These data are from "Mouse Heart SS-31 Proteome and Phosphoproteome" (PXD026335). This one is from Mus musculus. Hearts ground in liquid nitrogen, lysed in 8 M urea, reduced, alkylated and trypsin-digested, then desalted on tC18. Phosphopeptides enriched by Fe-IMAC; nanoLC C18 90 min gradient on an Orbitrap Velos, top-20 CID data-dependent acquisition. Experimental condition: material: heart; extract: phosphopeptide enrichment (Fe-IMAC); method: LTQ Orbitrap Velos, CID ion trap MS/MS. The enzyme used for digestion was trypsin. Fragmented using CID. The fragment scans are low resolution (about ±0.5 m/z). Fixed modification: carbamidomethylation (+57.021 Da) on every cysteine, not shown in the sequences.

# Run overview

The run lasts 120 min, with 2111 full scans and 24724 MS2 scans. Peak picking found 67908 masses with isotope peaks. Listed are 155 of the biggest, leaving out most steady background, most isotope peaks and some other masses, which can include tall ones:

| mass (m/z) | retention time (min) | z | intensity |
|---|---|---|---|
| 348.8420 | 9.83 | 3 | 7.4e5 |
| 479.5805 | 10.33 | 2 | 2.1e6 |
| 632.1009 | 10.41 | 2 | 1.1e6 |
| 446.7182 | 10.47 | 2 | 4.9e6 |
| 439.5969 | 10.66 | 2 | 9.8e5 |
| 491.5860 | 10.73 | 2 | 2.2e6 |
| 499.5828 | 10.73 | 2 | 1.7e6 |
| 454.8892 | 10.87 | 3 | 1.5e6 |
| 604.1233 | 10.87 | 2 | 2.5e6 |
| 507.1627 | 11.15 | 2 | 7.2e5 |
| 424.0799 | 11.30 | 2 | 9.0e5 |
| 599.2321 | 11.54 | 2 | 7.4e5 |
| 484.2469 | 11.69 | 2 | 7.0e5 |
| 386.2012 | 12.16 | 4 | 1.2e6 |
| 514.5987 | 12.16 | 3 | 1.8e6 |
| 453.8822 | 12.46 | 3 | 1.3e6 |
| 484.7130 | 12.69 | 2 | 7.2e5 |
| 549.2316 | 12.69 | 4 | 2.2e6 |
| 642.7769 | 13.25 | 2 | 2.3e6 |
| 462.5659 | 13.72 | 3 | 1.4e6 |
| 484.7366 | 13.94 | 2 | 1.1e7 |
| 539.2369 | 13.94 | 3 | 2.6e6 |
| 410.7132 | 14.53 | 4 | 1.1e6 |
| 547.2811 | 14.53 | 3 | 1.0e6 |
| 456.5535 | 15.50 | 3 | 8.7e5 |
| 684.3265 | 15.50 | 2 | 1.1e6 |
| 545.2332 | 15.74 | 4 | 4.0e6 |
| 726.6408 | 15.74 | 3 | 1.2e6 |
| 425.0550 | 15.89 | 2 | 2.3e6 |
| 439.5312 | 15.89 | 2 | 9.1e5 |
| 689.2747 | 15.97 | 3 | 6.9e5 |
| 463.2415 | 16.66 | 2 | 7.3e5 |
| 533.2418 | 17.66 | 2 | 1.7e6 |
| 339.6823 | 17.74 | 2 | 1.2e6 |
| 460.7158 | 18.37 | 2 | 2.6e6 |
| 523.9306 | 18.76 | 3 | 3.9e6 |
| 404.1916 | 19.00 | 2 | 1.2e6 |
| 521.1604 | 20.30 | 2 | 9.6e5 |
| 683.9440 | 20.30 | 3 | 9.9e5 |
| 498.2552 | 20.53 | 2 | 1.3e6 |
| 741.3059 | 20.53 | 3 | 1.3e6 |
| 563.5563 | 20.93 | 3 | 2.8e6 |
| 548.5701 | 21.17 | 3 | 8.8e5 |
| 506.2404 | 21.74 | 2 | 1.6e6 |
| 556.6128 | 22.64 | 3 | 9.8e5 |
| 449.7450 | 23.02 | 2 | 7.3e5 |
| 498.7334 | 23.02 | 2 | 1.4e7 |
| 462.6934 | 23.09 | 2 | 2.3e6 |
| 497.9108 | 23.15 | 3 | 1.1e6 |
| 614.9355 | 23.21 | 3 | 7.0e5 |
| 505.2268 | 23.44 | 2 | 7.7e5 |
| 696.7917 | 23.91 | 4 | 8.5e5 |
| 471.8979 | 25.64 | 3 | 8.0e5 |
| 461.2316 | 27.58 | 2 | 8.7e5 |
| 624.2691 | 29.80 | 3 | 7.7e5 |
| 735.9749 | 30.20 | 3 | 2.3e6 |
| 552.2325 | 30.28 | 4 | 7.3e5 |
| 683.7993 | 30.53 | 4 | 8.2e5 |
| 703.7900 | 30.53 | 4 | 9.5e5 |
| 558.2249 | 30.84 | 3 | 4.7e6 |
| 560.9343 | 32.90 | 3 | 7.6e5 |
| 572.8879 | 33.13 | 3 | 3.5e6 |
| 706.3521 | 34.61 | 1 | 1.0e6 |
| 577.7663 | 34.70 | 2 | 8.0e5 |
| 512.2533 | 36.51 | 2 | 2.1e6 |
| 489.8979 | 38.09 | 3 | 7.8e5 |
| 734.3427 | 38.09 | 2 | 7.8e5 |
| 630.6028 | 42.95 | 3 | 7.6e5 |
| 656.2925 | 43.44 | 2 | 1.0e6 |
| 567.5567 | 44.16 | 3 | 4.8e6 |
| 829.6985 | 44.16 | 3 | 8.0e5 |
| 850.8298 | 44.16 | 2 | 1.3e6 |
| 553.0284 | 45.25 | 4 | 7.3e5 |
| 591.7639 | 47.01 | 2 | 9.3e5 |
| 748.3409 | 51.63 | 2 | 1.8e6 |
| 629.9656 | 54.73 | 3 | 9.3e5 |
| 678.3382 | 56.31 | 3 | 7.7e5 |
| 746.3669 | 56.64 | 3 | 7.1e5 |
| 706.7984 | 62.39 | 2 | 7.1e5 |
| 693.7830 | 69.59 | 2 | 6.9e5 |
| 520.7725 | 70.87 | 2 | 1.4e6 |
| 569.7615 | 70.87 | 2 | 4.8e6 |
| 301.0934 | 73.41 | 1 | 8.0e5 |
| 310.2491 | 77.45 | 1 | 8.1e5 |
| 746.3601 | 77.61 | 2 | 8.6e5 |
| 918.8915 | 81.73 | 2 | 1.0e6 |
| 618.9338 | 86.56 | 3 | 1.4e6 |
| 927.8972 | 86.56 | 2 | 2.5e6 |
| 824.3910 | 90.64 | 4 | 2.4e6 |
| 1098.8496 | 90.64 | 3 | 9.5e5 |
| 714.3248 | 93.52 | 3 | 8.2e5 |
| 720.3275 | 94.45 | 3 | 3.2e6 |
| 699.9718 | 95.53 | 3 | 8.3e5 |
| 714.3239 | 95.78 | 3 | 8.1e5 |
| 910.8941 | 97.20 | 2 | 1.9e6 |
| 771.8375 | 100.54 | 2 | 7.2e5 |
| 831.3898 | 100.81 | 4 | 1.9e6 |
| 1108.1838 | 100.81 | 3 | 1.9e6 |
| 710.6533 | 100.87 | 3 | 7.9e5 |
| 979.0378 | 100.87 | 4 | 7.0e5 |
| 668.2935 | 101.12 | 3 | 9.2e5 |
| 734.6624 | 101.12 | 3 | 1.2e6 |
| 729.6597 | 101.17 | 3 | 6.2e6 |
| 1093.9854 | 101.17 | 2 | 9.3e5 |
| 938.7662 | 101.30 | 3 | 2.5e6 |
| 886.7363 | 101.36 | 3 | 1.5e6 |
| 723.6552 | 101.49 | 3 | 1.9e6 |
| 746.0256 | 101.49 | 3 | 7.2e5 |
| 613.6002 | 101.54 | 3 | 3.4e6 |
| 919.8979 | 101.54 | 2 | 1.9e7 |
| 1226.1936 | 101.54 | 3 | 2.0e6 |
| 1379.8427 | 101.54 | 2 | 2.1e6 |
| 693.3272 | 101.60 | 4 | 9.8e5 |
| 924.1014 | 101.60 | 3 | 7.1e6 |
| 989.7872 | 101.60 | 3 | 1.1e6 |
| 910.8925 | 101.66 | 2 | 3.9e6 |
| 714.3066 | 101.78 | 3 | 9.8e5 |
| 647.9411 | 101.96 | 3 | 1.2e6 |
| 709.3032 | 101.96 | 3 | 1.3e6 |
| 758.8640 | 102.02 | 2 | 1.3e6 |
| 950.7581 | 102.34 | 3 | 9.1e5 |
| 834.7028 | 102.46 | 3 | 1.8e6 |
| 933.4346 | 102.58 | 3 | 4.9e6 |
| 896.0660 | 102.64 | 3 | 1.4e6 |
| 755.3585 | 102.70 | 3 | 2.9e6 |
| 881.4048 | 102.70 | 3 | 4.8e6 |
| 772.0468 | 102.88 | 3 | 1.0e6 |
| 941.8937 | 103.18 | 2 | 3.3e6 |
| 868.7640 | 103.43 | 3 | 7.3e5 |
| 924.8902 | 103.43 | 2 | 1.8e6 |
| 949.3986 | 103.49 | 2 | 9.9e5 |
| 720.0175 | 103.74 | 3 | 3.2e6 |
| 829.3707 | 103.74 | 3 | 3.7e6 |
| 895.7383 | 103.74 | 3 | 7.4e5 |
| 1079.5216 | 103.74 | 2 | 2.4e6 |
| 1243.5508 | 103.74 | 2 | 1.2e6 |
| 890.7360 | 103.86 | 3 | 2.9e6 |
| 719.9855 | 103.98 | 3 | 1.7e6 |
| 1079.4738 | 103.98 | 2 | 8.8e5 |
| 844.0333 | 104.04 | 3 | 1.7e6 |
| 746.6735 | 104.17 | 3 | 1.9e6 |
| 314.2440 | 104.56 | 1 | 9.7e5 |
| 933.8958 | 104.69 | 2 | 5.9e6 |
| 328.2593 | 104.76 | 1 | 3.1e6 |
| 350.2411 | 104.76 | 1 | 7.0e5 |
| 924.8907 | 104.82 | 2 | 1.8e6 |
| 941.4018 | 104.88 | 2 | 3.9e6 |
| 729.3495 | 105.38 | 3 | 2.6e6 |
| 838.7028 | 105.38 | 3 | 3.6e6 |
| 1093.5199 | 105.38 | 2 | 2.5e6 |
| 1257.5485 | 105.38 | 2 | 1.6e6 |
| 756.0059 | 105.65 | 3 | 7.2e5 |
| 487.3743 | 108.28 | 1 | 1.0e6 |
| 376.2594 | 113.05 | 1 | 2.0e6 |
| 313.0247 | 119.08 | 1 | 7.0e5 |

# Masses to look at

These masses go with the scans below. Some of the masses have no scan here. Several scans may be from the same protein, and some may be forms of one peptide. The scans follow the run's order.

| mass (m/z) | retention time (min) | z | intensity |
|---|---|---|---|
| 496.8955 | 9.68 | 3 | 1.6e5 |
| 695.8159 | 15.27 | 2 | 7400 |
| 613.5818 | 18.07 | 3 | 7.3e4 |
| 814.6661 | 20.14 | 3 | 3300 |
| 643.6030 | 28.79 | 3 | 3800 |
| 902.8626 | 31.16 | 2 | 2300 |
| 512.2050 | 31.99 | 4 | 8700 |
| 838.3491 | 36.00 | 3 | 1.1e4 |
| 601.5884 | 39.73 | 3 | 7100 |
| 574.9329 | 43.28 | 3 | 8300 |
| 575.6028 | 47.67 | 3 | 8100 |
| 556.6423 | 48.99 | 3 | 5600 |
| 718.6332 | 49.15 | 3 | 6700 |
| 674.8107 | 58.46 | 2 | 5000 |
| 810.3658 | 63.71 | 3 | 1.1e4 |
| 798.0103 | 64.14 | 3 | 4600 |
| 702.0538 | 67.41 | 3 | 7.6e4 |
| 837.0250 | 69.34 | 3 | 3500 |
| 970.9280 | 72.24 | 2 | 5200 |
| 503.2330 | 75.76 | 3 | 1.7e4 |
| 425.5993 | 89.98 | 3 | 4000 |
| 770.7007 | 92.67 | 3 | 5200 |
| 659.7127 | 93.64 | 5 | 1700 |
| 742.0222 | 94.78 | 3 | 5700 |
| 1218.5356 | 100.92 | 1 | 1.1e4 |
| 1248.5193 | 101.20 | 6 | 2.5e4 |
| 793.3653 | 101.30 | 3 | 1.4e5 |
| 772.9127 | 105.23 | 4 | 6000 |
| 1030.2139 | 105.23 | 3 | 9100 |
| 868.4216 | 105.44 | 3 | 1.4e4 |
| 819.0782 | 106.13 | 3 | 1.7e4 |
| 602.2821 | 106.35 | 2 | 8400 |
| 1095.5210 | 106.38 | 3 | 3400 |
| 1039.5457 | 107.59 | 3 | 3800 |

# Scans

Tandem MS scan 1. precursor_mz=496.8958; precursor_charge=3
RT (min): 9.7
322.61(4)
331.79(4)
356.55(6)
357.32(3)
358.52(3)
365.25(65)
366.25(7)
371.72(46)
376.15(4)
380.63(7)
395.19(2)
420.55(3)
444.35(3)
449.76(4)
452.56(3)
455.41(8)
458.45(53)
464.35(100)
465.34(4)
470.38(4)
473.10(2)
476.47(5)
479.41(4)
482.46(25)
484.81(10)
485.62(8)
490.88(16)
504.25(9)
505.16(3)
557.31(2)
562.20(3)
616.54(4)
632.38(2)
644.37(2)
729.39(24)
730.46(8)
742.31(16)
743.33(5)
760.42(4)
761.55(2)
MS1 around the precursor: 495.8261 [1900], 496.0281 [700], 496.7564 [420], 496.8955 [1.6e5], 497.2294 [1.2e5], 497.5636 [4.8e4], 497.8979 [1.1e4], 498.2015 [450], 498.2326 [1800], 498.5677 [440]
Peptide: TRHS(ph)PTPQQSNR
Reliability: good, 95%
Source protein: Serine/arginine repetitive matrix protein 1 (Srrm1, Q52KI8)
Interpreted peaks:
ion	m/z
b6-H3PO4^2	331.79
y6^2	365.25
y3	376.15
b3	395.19
b8-H3PO4^2	444.35
y8-H2O^2	455.41
precursor-H2O^3	490.88
y4	504.25
y4+i	505.16
b4	562.20
y5	632.38
y6	729.39
y6+i	730.46
b6-H2O	742.31
b6	760.42
b6+i	761.55

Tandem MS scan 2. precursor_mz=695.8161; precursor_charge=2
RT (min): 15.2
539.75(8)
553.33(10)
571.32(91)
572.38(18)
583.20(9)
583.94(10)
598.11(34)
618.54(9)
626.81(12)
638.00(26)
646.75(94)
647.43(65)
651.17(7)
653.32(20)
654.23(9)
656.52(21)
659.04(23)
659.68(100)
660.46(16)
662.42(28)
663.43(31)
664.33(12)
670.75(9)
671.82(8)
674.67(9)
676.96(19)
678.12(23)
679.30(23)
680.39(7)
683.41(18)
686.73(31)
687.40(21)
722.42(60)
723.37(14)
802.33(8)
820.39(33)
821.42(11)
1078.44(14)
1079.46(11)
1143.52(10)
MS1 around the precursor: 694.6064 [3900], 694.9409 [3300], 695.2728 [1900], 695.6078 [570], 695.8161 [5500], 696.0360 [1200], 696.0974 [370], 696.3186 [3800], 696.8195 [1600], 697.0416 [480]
Peptide: GPASPKDS(ph)PPETK
Reliability: firm, 99%
Source protein: Myopalladin (Mypn, Q5DTJ9)
Interpreted peaks:
ion	m/z
y9^2	539.75
y5-H2O	553.33
y5	571.32
y5+i	572.38
y10^2	583.20
precursor-H3PO4^2	646.75
b7	653.32
b7+i	654.23
precursor-H2O^2	686.73
b8-H3PO4	722.42
b8-H3PO4+i	723.37
b8-H2O	802.33
b8	820.39
b8+i	821.42
y9	1078.44
y9+i	1079.46
b11	1143.52

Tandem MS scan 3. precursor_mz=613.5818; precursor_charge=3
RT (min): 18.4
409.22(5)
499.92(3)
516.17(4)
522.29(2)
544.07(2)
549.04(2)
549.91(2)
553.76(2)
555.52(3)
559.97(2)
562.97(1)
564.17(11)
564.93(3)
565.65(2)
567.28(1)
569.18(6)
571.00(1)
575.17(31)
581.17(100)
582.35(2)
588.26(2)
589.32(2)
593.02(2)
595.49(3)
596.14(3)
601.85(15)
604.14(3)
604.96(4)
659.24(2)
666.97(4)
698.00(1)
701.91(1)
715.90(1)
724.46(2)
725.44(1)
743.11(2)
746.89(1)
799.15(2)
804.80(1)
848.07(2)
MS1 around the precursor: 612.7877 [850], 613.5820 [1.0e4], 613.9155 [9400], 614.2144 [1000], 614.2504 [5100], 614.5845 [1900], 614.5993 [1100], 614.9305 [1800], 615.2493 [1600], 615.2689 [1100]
Peptide: GSSDGRGS(ph)DSESDLPHR
Reliability: tentative, 55%
Also possible: GSSDGRGSDS(ph)ESDLPHR - speculative, 30%; GSSDGRGSDSES(ph)DLPHR - speculative, 5%
Source protein: LIM and calponin homology domains-containing protein 1 (Limch1, Q3UH68)
Interpreted peaks (first sequence):
ion	m/z
y3	409.22
precursor-H3PO4^3	581.17
b12^2	601.85
b14-H3PO4^2	666.97
y6	724.46
y6+i	725.44
y15^2	848.07

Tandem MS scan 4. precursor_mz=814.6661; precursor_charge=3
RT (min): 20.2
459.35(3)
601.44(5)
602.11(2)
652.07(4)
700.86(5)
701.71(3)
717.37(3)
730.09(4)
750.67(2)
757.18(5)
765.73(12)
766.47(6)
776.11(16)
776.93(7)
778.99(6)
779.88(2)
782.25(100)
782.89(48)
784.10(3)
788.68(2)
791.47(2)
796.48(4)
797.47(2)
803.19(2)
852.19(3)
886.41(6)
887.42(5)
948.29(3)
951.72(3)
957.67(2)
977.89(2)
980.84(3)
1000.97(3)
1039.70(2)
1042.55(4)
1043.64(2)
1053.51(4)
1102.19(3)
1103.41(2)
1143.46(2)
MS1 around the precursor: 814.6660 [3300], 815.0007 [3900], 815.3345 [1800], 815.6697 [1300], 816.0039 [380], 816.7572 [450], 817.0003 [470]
Peptide: (pyro)-QKSDAEEDGVTGS(ph)QDEEDSKPK
Reliability: tentative, 50%
Also possible: (pyro)-QKSDAEEDGVTGSQDEEDS(ph)KPK - speculative, 35%; (pyro)-QKSDAEEDGVT(ph)GSQDEEDSKPK - speculative, 5%
Source protein: Calnexin (Canx, P35564)
Interpreted peaks (first sequence):
ion	m/z
y4	459.35
y12-H3PO4^2	652.07
y12^2	700.86
y14-H3PO4^2	730.09
y13^2	750.67
b15-H3PO4^2	757.18
y14^2	778.99
precursor-H3PO4^3	782.25
b8	886.41
y18^2	1000.97
b10	1042.55
b10+i	1043.64
y20^2	1102.19
b11	1143.46

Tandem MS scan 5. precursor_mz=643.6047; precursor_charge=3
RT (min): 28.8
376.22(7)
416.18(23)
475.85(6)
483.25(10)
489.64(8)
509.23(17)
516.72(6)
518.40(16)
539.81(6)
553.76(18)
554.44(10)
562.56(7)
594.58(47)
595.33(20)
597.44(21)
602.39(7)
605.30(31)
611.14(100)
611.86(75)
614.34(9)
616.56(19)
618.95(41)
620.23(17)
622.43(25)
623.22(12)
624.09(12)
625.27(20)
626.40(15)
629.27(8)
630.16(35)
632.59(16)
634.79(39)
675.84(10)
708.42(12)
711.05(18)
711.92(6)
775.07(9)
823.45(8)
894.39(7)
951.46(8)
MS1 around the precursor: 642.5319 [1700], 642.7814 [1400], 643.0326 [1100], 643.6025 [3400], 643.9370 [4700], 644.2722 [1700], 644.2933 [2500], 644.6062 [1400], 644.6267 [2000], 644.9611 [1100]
Peptide: M(ox)AHSASAAAAASS(ph)NSAQSGR
Reliability: speculative, 25%
Also possible: M(ox)AHSAS(ph)AAAAASSNSAQSGR - speculative, 20%; M(ox)AHSASAAAAAS(ph)SNSAQSGR - speculative, 20%; M(ox)AHS(ph)ASAAAAASSNSAQSGR - speculative, 15%
Source protein: AT-rich interactive domain-containing protein 1B (Arid1b, E9Q4N7)
Interpreted peaks (first sequence):
ion	m/z
y11-H3PO4^2	509.23
y5	518.40
y19^3	594.58
y6	605.30
precursor-H3PO4^3	611.14
y13^2	629.27
y15^2	708.42

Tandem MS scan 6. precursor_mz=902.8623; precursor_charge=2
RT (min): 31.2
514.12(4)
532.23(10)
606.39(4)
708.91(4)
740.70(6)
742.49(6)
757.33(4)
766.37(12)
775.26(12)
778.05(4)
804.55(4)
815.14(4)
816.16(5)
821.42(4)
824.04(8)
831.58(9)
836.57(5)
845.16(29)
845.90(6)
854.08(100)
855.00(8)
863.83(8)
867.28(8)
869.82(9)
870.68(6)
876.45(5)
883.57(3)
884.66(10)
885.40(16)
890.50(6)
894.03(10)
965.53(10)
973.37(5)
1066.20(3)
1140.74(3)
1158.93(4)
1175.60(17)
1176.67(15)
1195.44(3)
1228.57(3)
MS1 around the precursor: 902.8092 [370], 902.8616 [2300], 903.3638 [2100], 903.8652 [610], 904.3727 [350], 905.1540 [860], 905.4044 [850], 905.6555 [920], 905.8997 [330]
Peptide: SASCGS(ph)PLSGNTGEGTSR
Reliability: tentative, 50%
Also possible: SAS(ph)CGSPLSGNTGEGTSR - speculative, 25%; S(ph)ASCGSPLSGNTGEGTSR - speculative, 15%
Source protein: Ral guanine nucleotide dissociation stimulator-like 2 (Rgl2, Q61193)
Interpreted peaks (first sequence):
ion	m/z
b6-H3PO4	532.23
y6	606.39
b8-H3PO4	742.49
y8	821.42
y16^2	824.04
precursor-H3PO4^2	854.08
precursor-H2O^2	894.03
y10	965.53
y12	1175.60
y12+i	1176.67

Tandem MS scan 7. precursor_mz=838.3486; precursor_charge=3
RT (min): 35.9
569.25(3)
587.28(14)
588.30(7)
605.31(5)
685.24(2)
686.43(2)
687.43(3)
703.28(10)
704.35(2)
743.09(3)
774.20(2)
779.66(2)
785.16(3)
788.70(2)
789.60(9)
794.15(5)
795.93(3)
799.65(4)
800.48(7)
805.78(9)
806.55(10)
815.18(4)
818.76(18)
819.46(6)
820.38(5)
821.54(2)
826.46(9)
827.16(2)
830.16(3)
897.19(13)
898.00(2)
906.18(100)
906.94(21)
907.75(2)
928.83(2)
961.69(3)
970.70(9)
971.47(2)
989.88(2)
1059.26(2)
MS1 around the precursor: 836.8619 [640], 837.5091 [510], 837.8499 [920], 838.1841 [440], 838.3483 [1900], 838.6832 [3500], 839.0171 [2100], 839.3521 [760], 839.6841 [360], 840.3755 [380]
Peptide: TSS(ph)FAEPGGGGGGGGGGPGGSASGPGGTGGGK
Reliability: tentative, 40%
Also possible: TS(ph)SFAEPGGGGGGGGGGPGGSASGPGGTGGGK - speculative, 35%; T(ph)SSFAEPGGGGGGGGGGPGGSASGPGGTGGGK - speculative, 15%
Source protein: Glycogen synthase kinase-3 alpha (Gsk3a, Q2NL51)
Interpreted peaks (first sequence):
ion	m/z
b6-H3PO4	605.31
y9	687.43
b6	703.28
b6+i	704.35
precursor-H3PO4^3	805.78
y26-H2O^2	897.19
y26^2	906.18
y27^2 or b26-H3PO4^2	970.70

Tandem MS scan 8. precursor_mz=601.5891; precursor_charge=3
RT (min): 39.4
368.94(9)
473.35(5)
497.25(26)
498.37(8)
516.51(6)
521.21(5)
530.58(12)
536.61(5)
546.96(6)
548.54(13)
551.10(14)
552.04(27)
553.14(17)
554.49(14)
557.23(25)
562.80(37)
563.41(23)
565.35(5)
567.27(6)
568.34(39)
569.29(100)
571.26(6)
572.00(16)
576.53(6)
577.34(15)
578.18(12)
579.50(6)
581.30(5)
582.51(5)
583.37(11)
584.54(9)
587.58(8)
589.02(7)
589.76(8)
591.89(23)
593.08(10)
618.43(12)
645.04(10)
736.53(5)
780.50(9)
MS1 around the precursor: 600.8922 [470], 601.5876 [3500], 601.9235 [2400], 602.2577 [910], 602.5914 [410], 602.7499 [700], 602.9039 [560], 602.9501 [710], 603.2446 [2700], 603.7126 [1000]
Peptide: ENPPS(ph)PPTS(ph)PAAPQPR
Reliability: fair, 80%
Also possible: ENPPS(ph)PPT(ph)SPAAPQPR - speculative, 10%
Source protein: Swi5-dependent recombination DNA repair protein 1 homolog (Sfr1, Q8BP27)
Interpreted peaks (first sequence):
ion	m/z
y7^2	368.94
y4	497.25
y4+i	498.37
y5	568.34
precursor-H3PO4^3	569.29
b11^2	618.43
y7	736.53
y14^2	780.50

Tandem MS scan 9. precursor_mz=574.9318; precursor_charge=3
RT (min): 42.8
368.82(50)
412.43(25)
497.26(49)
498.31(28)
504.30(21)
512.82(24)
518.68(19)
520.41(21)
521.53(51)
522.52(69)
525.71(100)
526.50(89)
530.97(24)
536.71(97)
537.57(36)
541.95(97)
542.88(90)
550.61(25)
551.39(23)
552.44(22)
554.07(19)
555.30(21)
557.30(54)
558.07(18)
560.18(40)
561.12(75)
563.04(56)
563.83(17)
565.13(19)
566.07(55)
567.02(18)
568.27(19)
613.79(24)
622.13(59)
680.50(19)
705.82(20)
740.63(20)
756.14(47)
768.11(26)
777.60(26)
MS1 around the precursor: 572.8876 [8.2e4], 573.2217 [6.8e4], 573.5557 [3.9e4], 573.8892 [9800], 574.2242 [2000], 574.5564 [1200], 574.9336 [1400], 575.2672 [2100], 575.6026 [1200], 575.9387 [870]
Peptide: ENPPS(ph)PPTSPAAPQPR
Reliability: fair, 75%
Also possible: ENPPSPPTS(ph)PAAPQPR - speculative, 10%; ENPPSPPT(ph)SPAAPQPR - speculative, 5%
Source protein: Swi5-dependent recombination DNA repair protein 1 homolog (Sfr1, Q8BP27)
Interpreted peaks (first sequence):
ion	m/z
y8^2	412.43
y4	497.26
y11^2	560.18
y5	568.27
b12^2 or b13-H3PO4^2	613.79
y14^2	740.63

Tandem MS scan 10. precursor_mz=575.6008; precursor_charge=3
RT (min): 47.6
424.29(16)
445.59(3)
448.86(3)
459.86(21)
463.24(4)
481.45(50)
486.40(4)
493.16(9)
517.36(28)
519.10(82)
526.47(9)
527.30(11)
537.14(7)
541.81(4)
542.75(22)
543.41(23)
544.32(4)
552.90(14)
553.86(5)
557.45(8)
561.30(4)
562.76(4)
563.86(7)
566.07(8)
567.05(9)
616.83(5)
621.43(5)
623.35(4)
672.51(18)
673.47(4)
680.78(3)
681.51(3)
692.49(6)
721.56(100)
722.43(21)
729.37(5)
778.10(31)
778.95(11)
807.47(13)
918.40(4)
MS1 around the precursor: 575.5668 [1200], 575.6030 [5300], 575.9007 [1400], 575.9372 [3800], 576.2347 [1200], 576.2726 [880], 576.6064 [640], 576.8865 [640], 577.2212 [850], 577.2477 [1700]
Peptide: AVLPVTCHRDSFS(ph)R
Reliability: speculative, 20%
Also possible: AVLPVTCHRDS(ph)FSR - speculative, 10%
Source protein: Dedicator of cytokinesis protein 7 (Dock7, Q8R1A4), if the peptide is right
Interpreted peaks (first sequence):
ion	m/z
y6^2	424.29
y11^3	481.45
y7^2	493.16
y12^3	519.10
precursor-H3PO4^3	543.41
y9^2	623.35
y11-H3PO4^2 or y10^2	672.51
b12^2	692.49
y11^2	721.56
y12^2	778.10

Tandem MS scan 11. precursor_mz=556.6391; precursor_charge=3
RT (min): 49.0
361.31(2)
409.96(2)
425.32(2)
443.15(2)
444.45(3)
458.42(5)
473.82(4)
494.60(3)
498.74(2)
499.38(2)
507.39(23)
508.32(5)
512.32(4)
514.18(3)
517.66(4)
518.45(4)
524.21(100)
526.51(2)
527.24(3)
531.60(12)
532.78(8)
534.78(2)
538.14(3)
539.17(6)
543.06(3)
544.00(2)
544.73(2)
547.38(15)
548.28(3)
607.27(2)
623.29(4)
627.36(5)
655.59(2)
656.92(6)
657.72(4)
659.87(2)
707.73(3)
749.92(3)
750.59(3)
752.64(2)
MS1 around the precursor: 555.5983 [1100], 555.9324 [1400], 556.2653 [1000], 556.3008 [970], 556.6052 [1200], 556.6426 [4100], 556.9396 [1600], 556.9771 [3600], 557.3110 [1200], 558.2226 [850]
Peptide: SS(ph)PIKEPPPVLAKPK
Reliability: tentative, 55%
Also possible: S(ph)SPIKEPPPVLAKPK - speculative, 35%
Source protein: Myopalladin (Mypn, Q5DTJ9)
Interpreted peaks (first sequence):
ion	m/z
b9-H3PO4^2	458.42
y9^2	473.82
b9^2	507.39
precursor-H3PO4^3	524.21
y6	655.59

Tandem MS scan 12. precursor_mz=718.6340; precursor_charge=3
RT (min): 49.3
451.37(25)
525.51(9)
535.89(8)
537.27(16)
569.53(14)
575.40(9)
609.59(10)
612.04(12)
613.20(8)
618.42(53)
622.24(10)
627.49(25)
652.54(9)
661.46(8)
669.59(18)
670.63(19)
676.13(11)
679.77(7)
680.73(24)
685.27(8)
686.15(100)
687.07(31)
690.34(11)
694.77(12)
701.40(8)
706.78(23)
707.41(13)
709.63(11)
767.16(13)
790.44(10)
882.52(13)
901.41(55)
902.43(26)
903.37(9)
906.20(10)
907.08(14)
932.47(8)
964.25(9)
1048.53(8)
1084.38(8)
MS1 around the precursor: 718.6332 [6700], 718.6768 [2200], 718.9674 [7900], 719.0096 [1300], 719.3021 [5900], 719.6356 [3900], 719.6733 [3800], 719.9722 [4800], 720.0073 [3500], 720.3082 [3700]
Peptide: SHS(ph)TEPNVSSFPNDPSPM(ox)K
Reliability: tentative, 45%
Also possible: S(ph)HSTEPNVSSFPNDPSPM(ox)K - speculative, 35%; SHST(ph)EPNVSSFPNDPSPM(ox)K - speculative, 10%
Source protein: LIM and calponin homology domains-containing protein 1 (Limch1, Q3UH68)
Interpreted peaks (first sequence):
ion	m/z
y8^2	451.37
y5	575.40
y11^2	612.04
b11-H2O^2	618.42
b5	622.24
b11^2	627.49
y12^2	661.46
b12^2	676.13
precursor-H3PO4^3	686.15
y6	690.34
b6-H2O	701.40
y14^2	767.16
b14^2	790.44
y8	901.41
y8+i	902.43
b8	932.47
y9	1048.53

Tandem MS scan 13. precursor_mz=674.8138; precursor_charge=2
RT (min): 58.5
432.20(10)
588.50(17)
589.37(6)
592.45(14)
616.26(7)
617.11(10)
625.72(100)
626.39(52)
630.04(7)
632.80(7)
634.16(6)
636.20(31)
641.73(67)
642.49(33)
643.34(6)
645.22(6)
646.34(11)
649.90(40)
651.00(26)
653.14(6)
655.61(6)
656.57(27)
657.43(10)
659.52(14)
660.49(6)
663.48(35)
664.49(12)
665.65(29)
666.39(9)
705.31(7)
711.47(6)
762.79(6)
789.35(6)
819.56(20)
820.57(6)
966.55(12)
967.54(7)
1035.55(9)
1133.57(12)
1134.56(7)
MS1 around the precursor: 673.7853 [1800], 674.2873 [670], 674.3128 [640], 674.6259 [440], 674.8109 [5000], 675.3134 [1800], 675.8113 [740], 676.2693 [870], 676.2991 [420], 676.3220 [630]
Peptide: SQS(ph)FGVASASSIK
Reliability: fair, 70%
Also possible: S(ph)QSFGVASASSIK - speculative, 30%
Source protein: Smoothelin-like protein 2 (Smtnl2, Q8CI12)
Interpreted peaks (first sequence):
ion	m/z
b4-H3PO4	432.20
b6-H3PO4	588.50
b6-H3PO4+i	589.37
y6	592.45
precursor-H3PO4^2	625.72
y7-NH3	646.34
b7-H3PO4	659.52
b7-H3PO4+i	660.49
y7	663.48
y7+i	664.49
precursor-H2O^2	665.65
y9	819.56
y9+i	820.57
y10	966.55
y10+i	967.54
y11-H3PO4	1035.55
y11	1133.57
y11+i	1134.56

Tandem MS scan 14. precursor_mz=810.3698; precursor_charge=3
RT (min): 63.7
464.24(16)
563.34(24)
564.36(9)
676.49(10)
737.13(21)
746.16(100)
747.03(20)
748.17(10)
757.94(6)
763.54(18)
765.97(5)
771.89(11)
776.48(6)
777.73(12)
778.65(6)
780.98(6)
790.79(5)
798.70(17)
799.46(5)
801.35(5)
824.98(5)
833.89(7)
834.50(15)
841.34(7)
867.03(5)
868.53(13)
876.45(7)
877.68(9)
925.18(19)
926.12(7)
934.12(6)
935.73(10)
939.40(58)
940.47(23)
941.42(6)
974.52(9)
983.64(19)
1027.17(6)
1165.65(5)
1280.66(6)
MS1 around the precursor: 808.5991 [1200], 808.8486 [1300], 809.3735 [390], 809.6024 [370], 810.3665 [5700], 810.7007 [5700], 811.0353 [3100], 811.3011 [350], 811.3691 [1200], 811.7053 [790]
Peptide: ASSSRSS(ph)PVPIDDDTASIVSSDR
Reliability: tentative, 45%
Also possible: AS(ph)SSRSSPVPIDDDTASIVSSDR - speculative, 10%; ASSSRS(ph)SPVPIDDDTASIVSSDR - speculative, 10%; ASS(ph)SRSSPVPIDDDTASIVSSDR - speculative, 10%
Source protein: Leucine-rich repeat flightless-interacting protein 2 (Lrrfip2, A0A668KLE1), if the peptide is right
Interpreted peaks (first sequence):
ion	m/z
y4	464.24
y5	563.34
y5+i	564.36
y6	676.49
y14-H2O^2	737.13
y14^2	746.16
y21^3	757.94
y7	763.54
precursor-H3PO4^3	777.73
b15^2	798.70
b16-H2O^2	824.98
b16^2	833.89
y8	834.50
b9-H3PO4	841.34
b17-H2O^2	868.53
b17^2	877.68
b18-H2O^2	925.18
b18^2	934.12
y9	935.73
b9	939.40
b9+i	940.47
b19-H2O^2	974.52
b19^2	983.64
b20^2	1027.17
y11	1165.65
y12	1280.66

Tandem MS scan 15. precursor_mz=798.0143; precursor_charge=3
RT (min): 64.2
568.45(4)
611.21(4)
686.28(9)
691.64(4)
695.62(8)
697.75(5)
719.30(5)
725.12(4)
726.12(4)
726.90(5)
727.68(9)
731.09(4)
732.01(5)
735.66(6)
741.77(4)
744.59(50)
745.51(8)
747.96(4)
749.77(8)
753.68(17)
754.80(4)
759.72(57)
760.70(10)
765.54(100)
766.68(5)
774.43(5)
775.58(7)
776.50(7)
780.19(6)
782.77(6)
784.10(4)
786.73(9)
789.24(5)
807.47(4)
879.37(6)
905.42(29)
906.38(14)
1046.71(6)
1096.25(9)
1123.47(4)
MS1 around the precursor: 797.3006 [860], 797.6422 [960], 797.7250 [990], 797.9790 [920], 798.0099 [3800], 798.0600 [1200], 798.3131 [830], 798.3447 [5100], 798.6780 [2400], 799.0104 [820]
Peptide: (pyro)-QGGRCS(ph)PVPGLSSS(ph)PSGSPLHGK
Reliability: tentative, 50%
Also possible: (pyro)-QGGRCS(ph)PVPGLSSSPSGS(ph)PLHGK - speculative, 10%; (pyro)-QGGRCS(ph)PVPGLSS(ph)SPSGSPLHGK - speculative, 10%; (pyro)-QGGRCS(ph)PVPGLS(ph)SSPSGSPLHGK - speculative, 5%
Source protein: BCAS3 microtubule associated cell migration factor (Bcas3, Q8CCN5), if the peptide is right
Interpreted peaks (first sequence):
ion	m/z
y7	695.62
y15^2	744.59
b22^3	749.77
precursor-H3PO4^3	765.54
y8	782.77
b8-H3PO4	807.47
b8	905.42
b8+i	906.38
y10	1046.71

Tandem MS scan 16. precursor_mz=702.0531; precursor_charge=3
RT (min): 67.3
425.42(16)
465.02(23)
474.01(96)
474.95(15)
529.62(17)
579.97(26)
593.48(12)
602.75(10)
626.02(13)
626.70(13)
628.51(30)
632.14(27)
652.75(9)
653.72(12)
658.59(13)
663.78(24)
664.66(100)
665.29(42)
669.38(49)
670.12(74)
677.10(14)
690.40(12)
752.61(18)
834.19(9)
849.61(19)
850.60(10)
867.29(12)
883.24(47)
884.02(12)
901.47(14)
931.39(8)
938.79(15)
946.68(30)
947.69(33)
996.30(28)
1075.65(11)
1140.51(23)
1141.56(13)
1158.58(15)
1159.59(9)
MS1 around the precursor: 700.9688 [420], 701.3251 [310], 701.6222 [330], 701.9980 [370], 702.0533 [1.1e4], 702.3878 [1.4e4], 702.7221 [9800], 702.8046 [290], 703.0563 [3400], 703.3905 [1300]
Peptide: IPEPSS(ph)PIKEPPPVLAKPK
Reliability: fair, 70%
Also possible: IPEPS(ph)SPIKEPPPVLAKPK - speculative, 25%
Source protein: Myopalladin (Mypn, Q5DTJ9)
Interpreted peaks (first sequence):
ion	m/z
y8^2 or y4-H2O	425.42
y9^2	474.01
b10^2	579.97
y11-H2O^2 or b6-H3PO4	593.48
y11^2	602.75
b11^2	628.51
b18^3	653.72
y18^3	664.66
precursor-H3PO4^3	669.38
b12^2	677.10
b7-H3PO4	690.40
y7	752.61
y8	849.61
y8+i	850.60
b16^2	867.29
y16^2	883.24
b8	901.47
b17^2	931.39
y9	946.68
y17^2	947.69
y18^2	996.30
y10	1075.65
b10	1158.58
b10+i	1159.59

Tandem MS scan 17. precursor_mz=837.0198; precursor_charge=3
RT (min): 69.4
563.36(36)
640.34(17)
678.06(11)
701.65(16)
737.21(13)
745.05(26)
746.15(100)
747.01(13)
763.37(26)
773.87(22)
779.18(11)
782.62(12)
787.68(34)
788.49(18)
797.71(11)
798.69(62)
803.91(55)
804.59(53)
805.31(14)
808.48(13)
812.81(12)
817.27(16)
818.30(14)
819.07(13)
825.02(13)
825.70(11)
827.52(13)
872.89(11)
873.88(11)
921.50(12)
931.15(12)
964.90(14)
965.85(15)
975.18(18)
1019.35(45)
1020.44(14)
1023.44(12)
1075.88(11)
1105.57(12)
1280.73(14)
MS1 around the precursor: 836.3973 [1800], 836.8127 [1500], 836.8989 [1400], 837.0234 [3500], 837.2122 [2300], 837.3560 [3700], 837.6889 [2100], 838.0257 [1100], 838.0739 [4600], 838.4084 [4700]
Peptide: AS(ph)SSRSS(ph)PVPIDDDTASIVSSDR
Reliability: speculative, 20%
Also possible: ASS(ph)SRSS(ph)PVPIDDDTASIVSSDR - speculative, 15%; ASSS(ph)RSS(ph)PVPIDDDTASIVSSDR - speculative, 15%; ASSSRS(ph)S(ph)PVPIDDDTASIVSSDR - speculative, 10%
Source protein: Leucine-rich repeat flightless-interacting protein 2 (Lrrfip2, A0A668KLE1), if the peptide is right
Interpreted peaks (first sequence):
ion	m/z
y5	563.36
y14^2	746.15
y7	763.37
b14^2	787.68
precursor-H3PO4^3	804.59
b7-H2O	805.31
b16-H3PO4^2	825.02
b9-H3PO4	921.50
b18-H2O^2	964.90
b9	1019.35
b9+i	1020.44
b19^2	1023.44
y12	1280.73

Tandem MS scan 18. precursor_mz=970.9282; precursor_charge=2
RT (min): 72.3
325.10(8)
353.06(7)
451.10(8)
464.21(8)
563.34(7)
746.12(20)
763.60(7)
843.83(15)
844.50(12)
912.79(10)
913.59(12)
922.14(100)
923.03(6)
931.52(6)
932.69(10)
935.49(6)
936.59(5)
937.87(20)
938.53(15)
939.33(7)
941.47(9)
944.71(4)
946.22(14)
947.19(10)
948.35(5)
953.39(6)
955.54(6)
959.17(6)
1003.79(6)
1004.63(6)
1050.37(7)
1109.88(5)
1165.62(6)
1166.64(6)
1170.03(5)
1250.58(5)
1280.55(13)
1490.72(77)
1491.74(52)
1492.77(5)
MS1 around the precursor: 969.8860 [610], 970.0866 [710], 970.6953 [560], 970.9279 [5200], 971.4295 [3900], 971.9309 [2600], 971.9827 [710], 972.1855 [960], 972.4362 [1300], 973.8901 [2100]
Peptide: SS(ph)PVPIDDDTASIVSSDR
Reliability: fair, 75%
Also possible: S(ph)SPVPIDDDTASIVSSDR - speculative, 25%
Source protein: Leucine-rich repeat flightless-interacting protein 2 (Lrrfip2, A0A668KLE1)
Interpreted peaks (first sequence):
ion	m/z
b4-H3PO4	353.06
b4	451.10
y4	464.21
y14^2	746.12
y7	763.60
y16^2	843.83
precursor-H3PO4^2	922.14
y9	935.49
y10	1050.37
y11	1165.62
y11+i	1166.64
y12 or b13-H3PO4	1280.55
y14	1490.72
y14+i	1491.74

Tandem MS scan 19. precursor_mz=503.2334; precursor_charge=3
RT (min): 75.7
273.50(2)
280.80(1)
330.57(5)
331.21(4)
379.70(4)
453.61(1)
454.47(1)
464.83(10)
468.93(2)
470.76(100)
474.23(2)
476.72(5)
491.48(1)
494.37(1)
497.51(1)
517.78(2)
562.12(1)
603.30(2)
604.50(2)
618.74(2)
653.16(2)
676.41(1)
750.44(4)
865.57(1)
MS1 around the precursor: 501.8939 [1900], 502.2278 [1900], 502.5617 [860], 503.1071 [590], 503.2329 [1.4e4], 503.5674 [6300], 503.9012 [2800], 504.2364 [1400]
Peptide: RRYS(ph)DFEWLR
Reliability: firm, 98%
Source protein: Sorting nexin-3 (Snx3, O70492)
Interpreted peaks:
ion	m/z
b5-H3PO4^2	330.57
b5^2	379.70
precursor-H3PO4^3	470.76
y3	474.23
b7^2	517.78
y5	750.44

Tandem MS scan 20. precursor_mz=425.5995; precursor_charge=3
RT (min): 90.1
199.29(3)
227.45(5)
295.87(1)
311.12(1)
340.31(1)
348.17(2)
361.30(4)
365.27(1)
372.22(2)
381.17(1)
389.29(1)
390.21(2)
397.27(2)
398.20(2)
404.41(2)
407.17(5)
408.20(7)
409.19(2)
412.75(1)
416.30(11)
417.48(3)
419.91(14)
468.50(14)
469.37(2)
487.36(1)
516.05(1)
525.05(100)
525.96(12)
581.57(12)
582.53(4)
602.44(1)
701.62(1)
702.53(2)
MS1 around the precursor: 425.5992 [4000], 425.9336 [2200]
Peptide: LILPHVDVQLK
Reliability: firm, 98%
Source protein: Isocitrate dehydrogenase [NADP], mitochondrial (Idh2, P54071)
Interpreted peaks:
ion	m/z
a2	199.29
y8^2	468.50
y9^2	525.05
y10^2	581.57

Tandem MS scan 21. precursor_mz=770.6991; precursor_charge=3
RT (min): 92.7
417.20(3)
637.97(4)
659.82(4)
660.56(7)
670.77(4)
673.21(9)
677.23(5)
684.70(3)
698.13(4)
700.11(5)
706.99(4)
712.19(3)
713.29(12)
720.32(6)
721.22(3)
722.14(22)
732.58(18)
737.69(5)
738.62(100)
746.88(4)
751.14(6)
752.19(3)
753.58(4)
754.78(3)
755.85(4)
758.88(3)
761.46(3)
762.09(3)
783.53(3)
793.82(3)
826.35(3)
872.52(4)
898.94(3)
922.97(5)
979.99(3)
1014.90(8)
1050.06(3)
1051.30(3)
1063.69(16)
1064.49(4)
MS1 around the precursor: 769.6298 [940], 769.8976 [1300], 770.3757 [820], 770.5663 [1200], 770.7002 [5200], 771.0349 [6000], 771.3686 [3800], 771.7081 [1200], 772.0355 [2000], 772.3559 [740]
Peptide: IAS(ph)DEEIQGTKDAVIQDLER
Reliability: good, 95%
Source protein: Palladin (Palld, Q9ET54)
Interpreted peaks:
ion	m/z
y3	417.20
b13-H3PO4^2	670.77
y12^2	673.21
y7	872.52
y17^2	979.99
y19-H3PO4^2	1050.06
y18^2	1063.69

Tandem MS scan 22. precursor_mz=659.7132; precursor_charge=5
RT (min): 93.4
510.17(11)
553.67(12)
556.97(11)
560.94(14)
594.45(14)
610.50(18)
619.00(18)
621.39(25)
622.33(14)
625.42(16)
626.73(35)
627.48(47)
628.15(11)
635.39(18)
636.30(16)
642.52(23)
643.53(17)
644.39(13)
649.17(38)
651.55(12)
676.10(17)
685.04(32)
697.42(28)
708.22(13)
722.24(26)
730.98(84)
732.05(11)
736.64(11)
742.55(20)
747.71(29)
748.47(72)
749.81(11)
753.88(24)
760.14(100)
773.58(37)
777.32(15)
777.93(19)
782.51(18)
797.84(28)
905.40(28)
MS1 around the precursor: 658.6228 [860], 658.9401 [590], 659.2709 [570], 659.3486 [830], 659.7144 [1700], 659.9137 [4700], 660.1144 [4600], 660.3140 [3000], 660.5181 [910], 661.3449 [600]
Peptide: unassigned

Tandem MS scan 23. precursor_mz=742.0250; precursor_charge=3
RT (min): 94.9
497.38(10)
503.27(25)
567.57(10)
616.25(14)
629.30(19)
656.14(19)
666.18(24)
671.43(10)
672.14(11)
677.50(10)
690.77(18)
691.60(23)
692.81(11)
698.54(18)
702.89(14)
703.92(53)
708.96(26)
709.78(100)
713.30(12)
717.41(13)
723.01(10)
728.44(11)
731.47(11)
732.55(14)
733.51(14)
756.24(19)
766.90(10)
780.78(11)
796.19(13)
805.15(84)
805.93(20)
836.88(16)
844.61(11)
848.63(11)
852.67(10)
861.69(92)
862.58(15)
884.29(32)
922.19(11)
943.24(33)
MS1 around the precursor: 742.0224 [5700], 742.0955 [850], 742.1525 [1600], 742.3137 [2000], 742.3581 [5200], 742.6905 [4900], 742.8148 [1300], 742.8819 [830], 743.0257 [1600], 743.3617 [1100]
Peptide: (pyro)-QVEYLDLDLDSGKST(ph)PPRK
Reliability: tentative, 50%
Also possible: (pyro)-QVEYLDLDLDSGKS(ph)TPPRK - speculative, 25%; (pyro)-QVEYLDLDLDS(ph)GKSTPPRK - speculative, 10%
Source protein: GRB2-associated-binding protein 1 (Gab1, Q9QYY0)
Interpreted peaks (first sequence):
ion	m/z
y4	497.38
b4	503.27
b5	616.25
y12^2	690.77
precursor-H3PO4^3	709.78
b6-H2O	713.30
b6	731.47
y14^2	805.15
y15^2	861.69
y16^2	943.24

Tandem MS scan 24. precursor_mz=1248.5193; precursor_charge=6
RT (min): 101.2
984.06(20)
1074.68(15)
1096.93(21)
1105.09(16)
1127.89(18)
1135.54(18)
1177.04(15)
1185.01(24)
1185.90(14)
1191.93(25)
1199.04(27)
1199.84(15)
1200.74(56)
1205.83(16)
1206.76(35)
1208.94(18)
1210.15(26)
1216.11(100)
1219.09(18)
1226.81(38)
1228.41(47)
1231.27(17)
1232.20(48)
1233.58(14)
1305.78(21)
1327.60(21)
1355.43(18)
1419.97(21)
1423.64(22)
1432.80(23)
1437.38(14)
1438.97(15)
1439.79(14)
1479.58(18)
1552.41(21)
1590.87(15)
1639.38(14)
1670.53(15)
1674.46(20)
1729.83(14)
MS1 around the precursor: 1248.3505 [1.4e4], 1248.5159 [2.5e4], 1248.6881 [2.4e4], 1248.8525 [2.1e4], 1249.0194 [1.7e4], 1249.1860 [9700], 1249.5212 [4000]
Peptide: unidentified

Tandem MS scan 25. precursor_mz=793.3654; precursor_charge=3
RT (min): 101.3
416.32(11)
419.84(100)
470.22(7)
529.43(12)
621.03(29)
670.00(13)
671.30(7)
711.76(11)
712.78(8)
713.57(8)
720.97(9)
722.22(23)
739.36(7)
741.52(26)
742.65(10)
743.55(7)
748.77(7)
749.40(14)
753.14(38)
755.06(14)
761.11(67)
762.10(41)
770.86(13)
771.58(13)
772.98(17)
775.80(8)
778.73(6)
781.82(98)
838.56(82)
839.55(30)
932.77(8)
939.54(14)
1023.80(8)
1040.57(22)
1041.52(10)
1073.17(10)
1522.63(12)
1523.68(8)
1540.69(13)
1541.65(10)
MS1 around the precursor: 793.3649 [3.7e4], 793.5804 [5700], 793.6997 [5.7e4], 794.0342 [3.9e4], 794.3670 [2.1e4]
Peptide: SFGS(ph)GTELGHWVTTPPDIPGSR
Reliability: tentative, 40%
Also possible: S(ph)FGSGTELGHWVTTPPDIPGSR - tentative, 40%; SFGSGT(ph)ELGHWVTTPPDIPGSR - speculative, 10%
Source protein: Mitochondrial outer membrane protein SLC25A46 (Slc25a46, Q9CQS4)
Interpreted peaks (first sequence):
ion	m/z
y4	416.32
y8^2	419.84
y9^2	470.22
y5	529.43
b12-H3PO4^2	621.03
b12^2	670.00
b13-H3PO4^2	671.30
b14-H3PO4^2	722.22
y7	741.52
y7+i	742.65
precursor-H3PO4^3	761.11
b14^2 or b15-H3PO4^2	770.86
y8	838.56
y8+i	839.55
y9	939.54
y20-H3PO4^2	1023.80
y10	1040.57
y10+i	1041.52
b14-H2O	1522.63
b14-H2O+i	1523.68
b14	1540.69
b14+i	1541.65

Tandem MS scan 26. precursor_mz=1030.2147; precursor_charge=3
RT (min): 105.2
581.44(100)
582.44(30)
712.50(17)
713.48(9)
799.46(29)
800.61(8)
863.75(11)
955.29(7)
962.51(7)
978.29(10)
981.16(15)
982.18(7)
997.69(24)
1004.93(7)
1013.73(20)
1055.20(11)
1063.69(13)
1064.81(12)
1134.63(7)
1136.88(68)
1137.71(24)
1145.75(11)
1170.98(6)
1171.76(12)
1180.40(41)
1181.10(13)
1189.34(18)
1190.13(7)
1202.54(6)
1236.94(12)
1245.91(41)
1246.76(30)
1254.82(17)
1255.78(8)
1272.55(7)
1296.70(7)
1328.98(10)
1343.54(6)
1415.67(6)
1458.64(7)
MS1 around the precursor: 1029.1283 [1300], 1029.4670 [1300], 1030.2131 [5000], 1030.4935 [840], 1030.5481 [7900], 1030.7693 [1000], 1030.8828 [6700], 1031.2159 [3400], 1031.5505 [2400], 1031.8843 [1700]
Peptide: AVLTIDETGTEAAAATVLQVATYSMPPIVR
Reliability: good, 90%
Source protein: Alpha-1-antitrypsin 1-4 (Serpina1d, Q00897)
Interpreted peaks:
ion	m/z
y5	581.44
y5+i	582.44
y6	712.50
y6+i	713.48
y7	799.46
y7+i	800.61
y8	962.51
b20^2	978.29
b21^2	1013.73
b22-H2O^2	1055.20
y9	1063.69
y10	1134.63
b23-H2O^2	1136.88
b23^2	1145.75
b24-H2O^2	1180.40
b24^2	1189.34
b25-H2O^2	1245.91
b25^2 or b13-H2O	1254.82
b13	1272.55

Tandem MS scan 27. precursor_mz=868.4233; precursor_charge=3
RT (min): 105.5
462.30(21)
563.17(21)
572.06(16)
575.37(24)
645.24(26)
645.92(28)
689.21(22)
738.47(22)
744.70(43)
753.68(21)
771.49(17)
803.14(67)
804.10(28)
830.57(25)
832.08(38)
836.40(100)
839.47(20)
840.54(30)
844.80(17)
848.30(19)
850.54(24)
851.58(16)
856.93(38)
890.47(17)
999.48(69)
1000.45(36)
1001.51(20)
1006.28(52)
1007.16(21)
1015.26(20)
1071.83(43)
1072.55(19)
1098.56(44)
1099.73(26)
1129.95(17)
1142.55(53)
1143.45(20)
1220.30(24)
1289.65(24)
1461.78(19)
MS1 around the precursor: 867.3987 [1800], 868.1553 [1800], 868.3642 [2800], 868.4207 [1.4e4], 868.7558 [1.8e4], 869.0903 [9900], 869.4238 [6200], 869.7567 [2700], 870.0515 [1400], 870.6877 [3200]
Peptide: none found

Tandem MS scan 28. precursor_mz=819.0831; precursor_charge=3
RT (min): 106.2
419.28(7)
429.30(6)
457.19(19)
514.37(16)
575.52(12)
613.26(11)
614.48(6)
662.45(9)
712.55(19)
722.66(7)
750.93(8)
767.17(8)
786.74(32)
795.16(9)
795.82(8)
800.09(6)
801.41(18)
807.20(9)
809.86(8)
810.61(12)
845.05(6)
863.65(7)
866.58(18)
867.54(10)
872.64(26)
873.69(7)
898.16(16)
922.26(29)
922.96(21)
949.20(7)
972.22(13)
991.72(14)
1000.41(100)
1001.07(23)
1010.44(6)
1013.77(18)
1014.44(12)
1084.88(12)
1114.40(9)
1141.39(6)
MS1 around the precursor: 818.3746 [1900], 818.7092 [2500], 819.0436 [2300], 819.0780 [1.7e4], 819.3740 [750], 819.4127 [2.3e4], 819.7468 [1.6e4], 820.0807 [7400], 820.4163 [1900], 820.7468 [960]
Peptide: (fo)-TVDIGVVTAEDALNYGFSGVMLR
Reliability: good, 85%
Source protein: NADH dehydrogenase [ubiquinone] iron-sulfur protein 2, mitochondrial (Ndufs2, Q91WD5)
Interpreted peaks:
ion	m/z
y3	419.28
a4	429.30
b4	457.19
b5	514.37
y5	575.52
b6	613.26
y6	662.45
b7	712.55
y14^2	786.74
y16-H2O^2	863.65
y8	866.58
y8+i	867.54
y16^2	872.64
y17^2	922.26
y19^2	1000.41
b10	1013.77
b21^2	1084.88
y21^2	1114.40
b22^2	1141.39

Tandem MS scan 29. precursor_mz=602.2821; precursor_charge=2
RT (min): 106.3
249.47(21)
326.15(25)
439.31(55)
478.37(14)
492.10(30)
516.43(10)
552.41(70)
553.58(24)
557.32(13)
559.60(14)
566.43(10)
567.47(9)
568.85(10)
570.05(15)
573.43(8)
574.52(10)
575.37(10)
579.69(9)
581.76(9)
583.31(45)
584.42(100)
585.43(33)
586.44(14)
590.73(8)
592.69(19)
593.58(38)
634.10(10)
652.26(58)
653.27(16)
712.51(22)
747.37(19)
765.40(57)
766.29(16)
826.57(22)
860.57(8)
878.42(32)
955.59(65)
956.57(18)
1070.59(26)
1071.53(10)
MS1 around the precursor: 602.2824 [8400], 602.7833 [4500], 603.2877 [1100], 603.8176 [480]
Peptide: (fo)-ALLLLCGGEDD
Reliability: good, 85%
Source protein: Annexin A5 (Anxa5, P48036)
Interpreted peaks:
ion	m/z
b3	326.15
b4	439.31
y5	492.10
b5	552.41
b5+i	553.58
precursor-H2O^2	593.58
y6	652.26
y6+i	653.27
b6	712.51
y7-H2O	747.37
y7	765.40
y7+i	766.29
b8	826.57
y8	878.42
b9	955.59
b9+i	956.57
b10	1070.59
b10+i	1071.53

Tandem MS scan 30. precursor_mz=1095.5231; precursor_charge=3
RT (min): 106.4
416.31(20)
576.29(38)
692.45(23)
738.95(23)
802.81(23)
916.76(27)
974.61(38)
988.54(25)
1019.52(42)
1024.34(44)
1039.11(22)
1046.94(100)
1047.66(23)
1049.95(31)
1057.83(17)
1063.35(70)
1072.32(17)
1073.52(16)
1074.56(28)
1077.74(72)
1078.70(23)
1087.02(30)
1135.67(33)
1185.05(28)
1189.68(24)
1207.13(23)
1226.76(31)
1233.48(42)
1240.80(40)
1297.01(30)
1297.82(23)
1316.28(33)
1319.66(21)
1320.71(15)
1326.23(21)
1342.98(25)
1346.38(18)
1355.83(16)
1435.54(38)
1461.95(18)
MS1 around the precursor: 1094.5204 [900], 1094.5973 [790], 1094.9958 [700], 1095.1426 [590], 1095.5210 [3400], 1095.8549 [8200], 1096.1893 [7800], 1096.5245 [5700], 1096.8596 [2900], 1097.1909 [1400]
Peptide: (fo)-NYDGDVQSDILAQGFGSLGLMTSVLVCPDGK
Reliability: speculative, 35%
Source protein: Isocitrate dehydrogenase [NADP], mitochondrial (Idh2, P54071), if the peptide is right
Interpreted peaks:
ion	m/z
y4	416.31
y5	576.29
b6	692.45
y9	974.61
b10	1135.67
y23^2 or y11-NH3	1189.68
y24^2	1233.48
y25^2 or b25-H2O^2	1297.01
y12 or b12	1319.66
b26-H2O^2	1346.38
b27^2	1435.54

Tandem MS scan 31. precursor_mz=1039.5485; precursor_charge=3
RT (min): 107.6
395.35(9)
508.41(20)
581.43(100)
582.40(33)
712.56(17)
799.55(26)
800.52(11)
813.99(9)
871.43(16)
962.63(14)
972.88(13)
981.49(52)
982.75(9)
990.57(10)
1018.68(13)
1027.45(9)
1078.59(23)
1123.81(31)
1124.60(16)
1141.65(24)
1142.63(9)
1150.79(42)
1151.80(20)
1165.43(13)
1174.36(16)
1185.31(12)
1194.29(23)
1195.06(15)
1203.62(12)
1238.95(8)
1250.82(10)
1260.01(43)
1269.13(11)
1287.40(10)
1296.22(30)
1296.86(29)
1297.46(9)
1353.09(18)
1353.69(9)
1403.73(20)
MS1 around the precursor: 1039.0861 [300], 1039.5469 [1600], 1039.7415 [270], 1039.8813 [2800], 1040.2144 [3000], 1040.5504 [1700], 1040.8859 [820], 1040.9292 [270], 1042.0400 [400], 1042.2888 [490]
Peptide: (fo)-AVLTIDETGTEAAAATVLQVATYSMPPIVR
Reliability: tentative, 40%
Source protein: Alpha-1-antitrypsin 1-4 (Serpina1d, Q00897), if the peptide is right
Interpreted peaks:
ion	m/z
b4-H2O	395.35
b5-H2O	508.41
y5	581.43
y5+i	582.40
y6	712.56
y7	799.55
y7+i	800.52
b8	871.43
y8	962.63
b21-H2O^2	1018.68
y22^2	1123.81
b23-H2O^2	1150.79
y23-H2O^2	1165.43
y23^2	1174.36
b24-H2O^2	1194.29
y24^2	1238.95
b25-H2O^2	1260.01
b25^2	1269.13
y25-H2O^2	1287.40
y25^2	1296.22
y26^2	1353.09
b14-H2O	1353.69

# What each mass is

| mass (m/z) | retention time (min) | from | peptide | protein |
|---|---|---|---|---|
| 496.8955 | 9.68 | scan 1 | TRHS(ph)PTPQQSNR | Srrm1 |
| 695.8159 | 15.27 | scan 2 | GPASPKDS(ph)PPETK | Mypn |
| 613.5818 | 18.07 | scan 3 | GSSDGRGS(ph)DSESDLPHR (site uncertain) | Limch1 |
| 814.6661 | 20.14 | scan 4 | (pyro)-QKSDAEEDGVTGS(ph)QDEEDSKPK (site uncertain) | Canx |
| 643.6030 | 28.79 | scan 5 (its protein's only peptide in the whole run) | M(ox)AHSASAAAAASS(ph)NSAQSGR (site uncertain) | Arid1b (rests on one peptide) |
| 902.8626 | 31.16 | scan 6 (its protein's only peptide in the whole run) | SASCGS(ph)PLSGNTGEGTSR (site uncertain) | Rgl2 (rests on one peptide) |
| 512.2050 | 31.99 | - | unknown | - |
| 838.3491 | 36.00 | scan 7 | TSS(ph)FAEPGGGGGGGGGGPGGSASGPGGTGGGK (site uncertain) | Gsk3a |
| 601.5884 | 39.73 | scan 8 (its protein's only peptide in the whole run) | ENPPS(ph)PPTS(ph)PAAPQPR (site uncertain) | Sfr1 (rests on one peptide) |
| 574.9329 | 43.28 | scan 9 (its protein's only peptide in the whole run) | ENPPS(ph)PPTSPAAPQPR (site uncertain) | Sfr1 (rests on one peptide) |
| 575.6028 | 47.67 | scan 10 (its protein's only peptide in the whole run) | AVLPVTCHRDSFS(ph)R (only a guess) | Dock7, if the peptide is right (rests on one peptide) |
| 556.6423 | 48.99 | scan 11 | SS(ph)PIKEPPPVLAKPK (site uncertain) | Mypn |
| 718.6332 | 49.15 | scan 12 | SHS(ph)TEPNVSSFPNDPSPM(ox)K (site uncertain) | Limch1 |
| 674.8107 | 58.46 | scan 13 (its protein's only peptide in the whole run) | SQS(ph)FGVASASSIK (site uncertain) | Smtnl2 (rests on one peptide) |
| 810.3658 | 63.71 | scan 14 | ASSSRSS(ph)PVPIDDDTASIVSSDR (only a guess) | Lrrfip2, if the peptide is right |
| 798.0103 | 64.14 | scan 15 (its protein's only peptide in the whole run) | (pyro)-QGGRCS(ph)PVPGLSSS(ph)PSGSPLHGK (only a guess) | Bcas3, if the peptide is right (rests on one peptide) |
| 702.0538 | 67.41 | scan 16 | IPEPSS(ph)PIKEPPPVLAKPK (site uncertain) | Mypn |
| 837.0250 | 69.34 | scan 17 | AS(ph)SSRSS(ph)PVPIDDDTASIVSSDR (only a guess) | Lrrfip2, if the peptide is right |
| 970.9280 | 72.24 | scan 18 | SS(ph)PVPIDDDTASIVSSDR (site uncertain) | Lrrfip2 |
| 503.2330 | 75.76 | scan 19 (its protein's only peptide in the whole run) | RRYS(ph)DFEWLR | Snx3 (rests on one peptide) |
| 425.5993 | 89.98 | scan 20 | LILPHVDVQLK | Idh2 |
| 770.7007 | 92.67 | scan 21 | IAS(ph)DEEIQGTKDAVIQDLER | Palld |
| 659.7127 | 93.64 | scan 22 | unknown | - |
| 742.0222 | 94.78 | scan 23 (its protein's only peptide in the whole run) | (pyro)-QVEYLDLDLDSGKST(ph)PPRK (site uncertain) | Gab1 (rests on one peptide) |
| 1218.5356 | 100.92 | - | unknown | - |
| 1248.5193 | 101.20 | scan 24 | unknown | - |
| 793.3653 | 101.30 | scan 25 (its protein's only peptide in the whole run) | SFGS(ph)GTELGHWVTTPPDIPGSR (site uncertain) | Slc25a46 (rests on one peptide) |
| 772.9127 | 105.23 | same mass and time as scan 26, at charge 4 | AVLTIDETGTEAAAATVLQVATYSMPPIVR | Serpina1d |
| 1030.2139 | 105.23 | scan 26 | AVLTIDETGTEAAAATVLQVATYSMPPIVR | Serpina1d |
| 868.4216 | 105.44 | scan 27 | unknown | - |
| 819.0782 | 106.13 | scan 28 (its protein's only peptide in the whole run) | (fo)-TVDIGVVTAEDALNYGFSGVMLR | Ndufs2 (rests on one peptide) |
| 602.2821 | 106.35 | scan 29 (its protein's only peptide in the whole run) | (fo)-ALLLLCGGEDD | Anxa5 (rests on one peptide) |
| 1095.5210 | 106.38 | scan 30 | (fo)-NYDGDVQSDILAQGFGSLGLMTSVLVCPDGK (only a guess) | Idh2, if the peptide is right |
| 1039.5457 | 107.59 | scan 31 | (fo)-AVLTIDETGTEAAAATVLQVATYSMPPIVR (only a guess) | Serpina1d, if the peptide is right |

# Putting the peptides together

- Scans 2, 11 and 16: 3 peptides of Myopalladin (Mypn, Q5DTJ9). These scans cover residues 122-134 and 636-654 of its 1315 residues.
- Scans 3 and 12: 2 peptides of LIM and calponin homology domains-containing protein 1 (Limch1, Q3UH68). These scans cover residues 224-240 and 469-487 of its 1057 residues.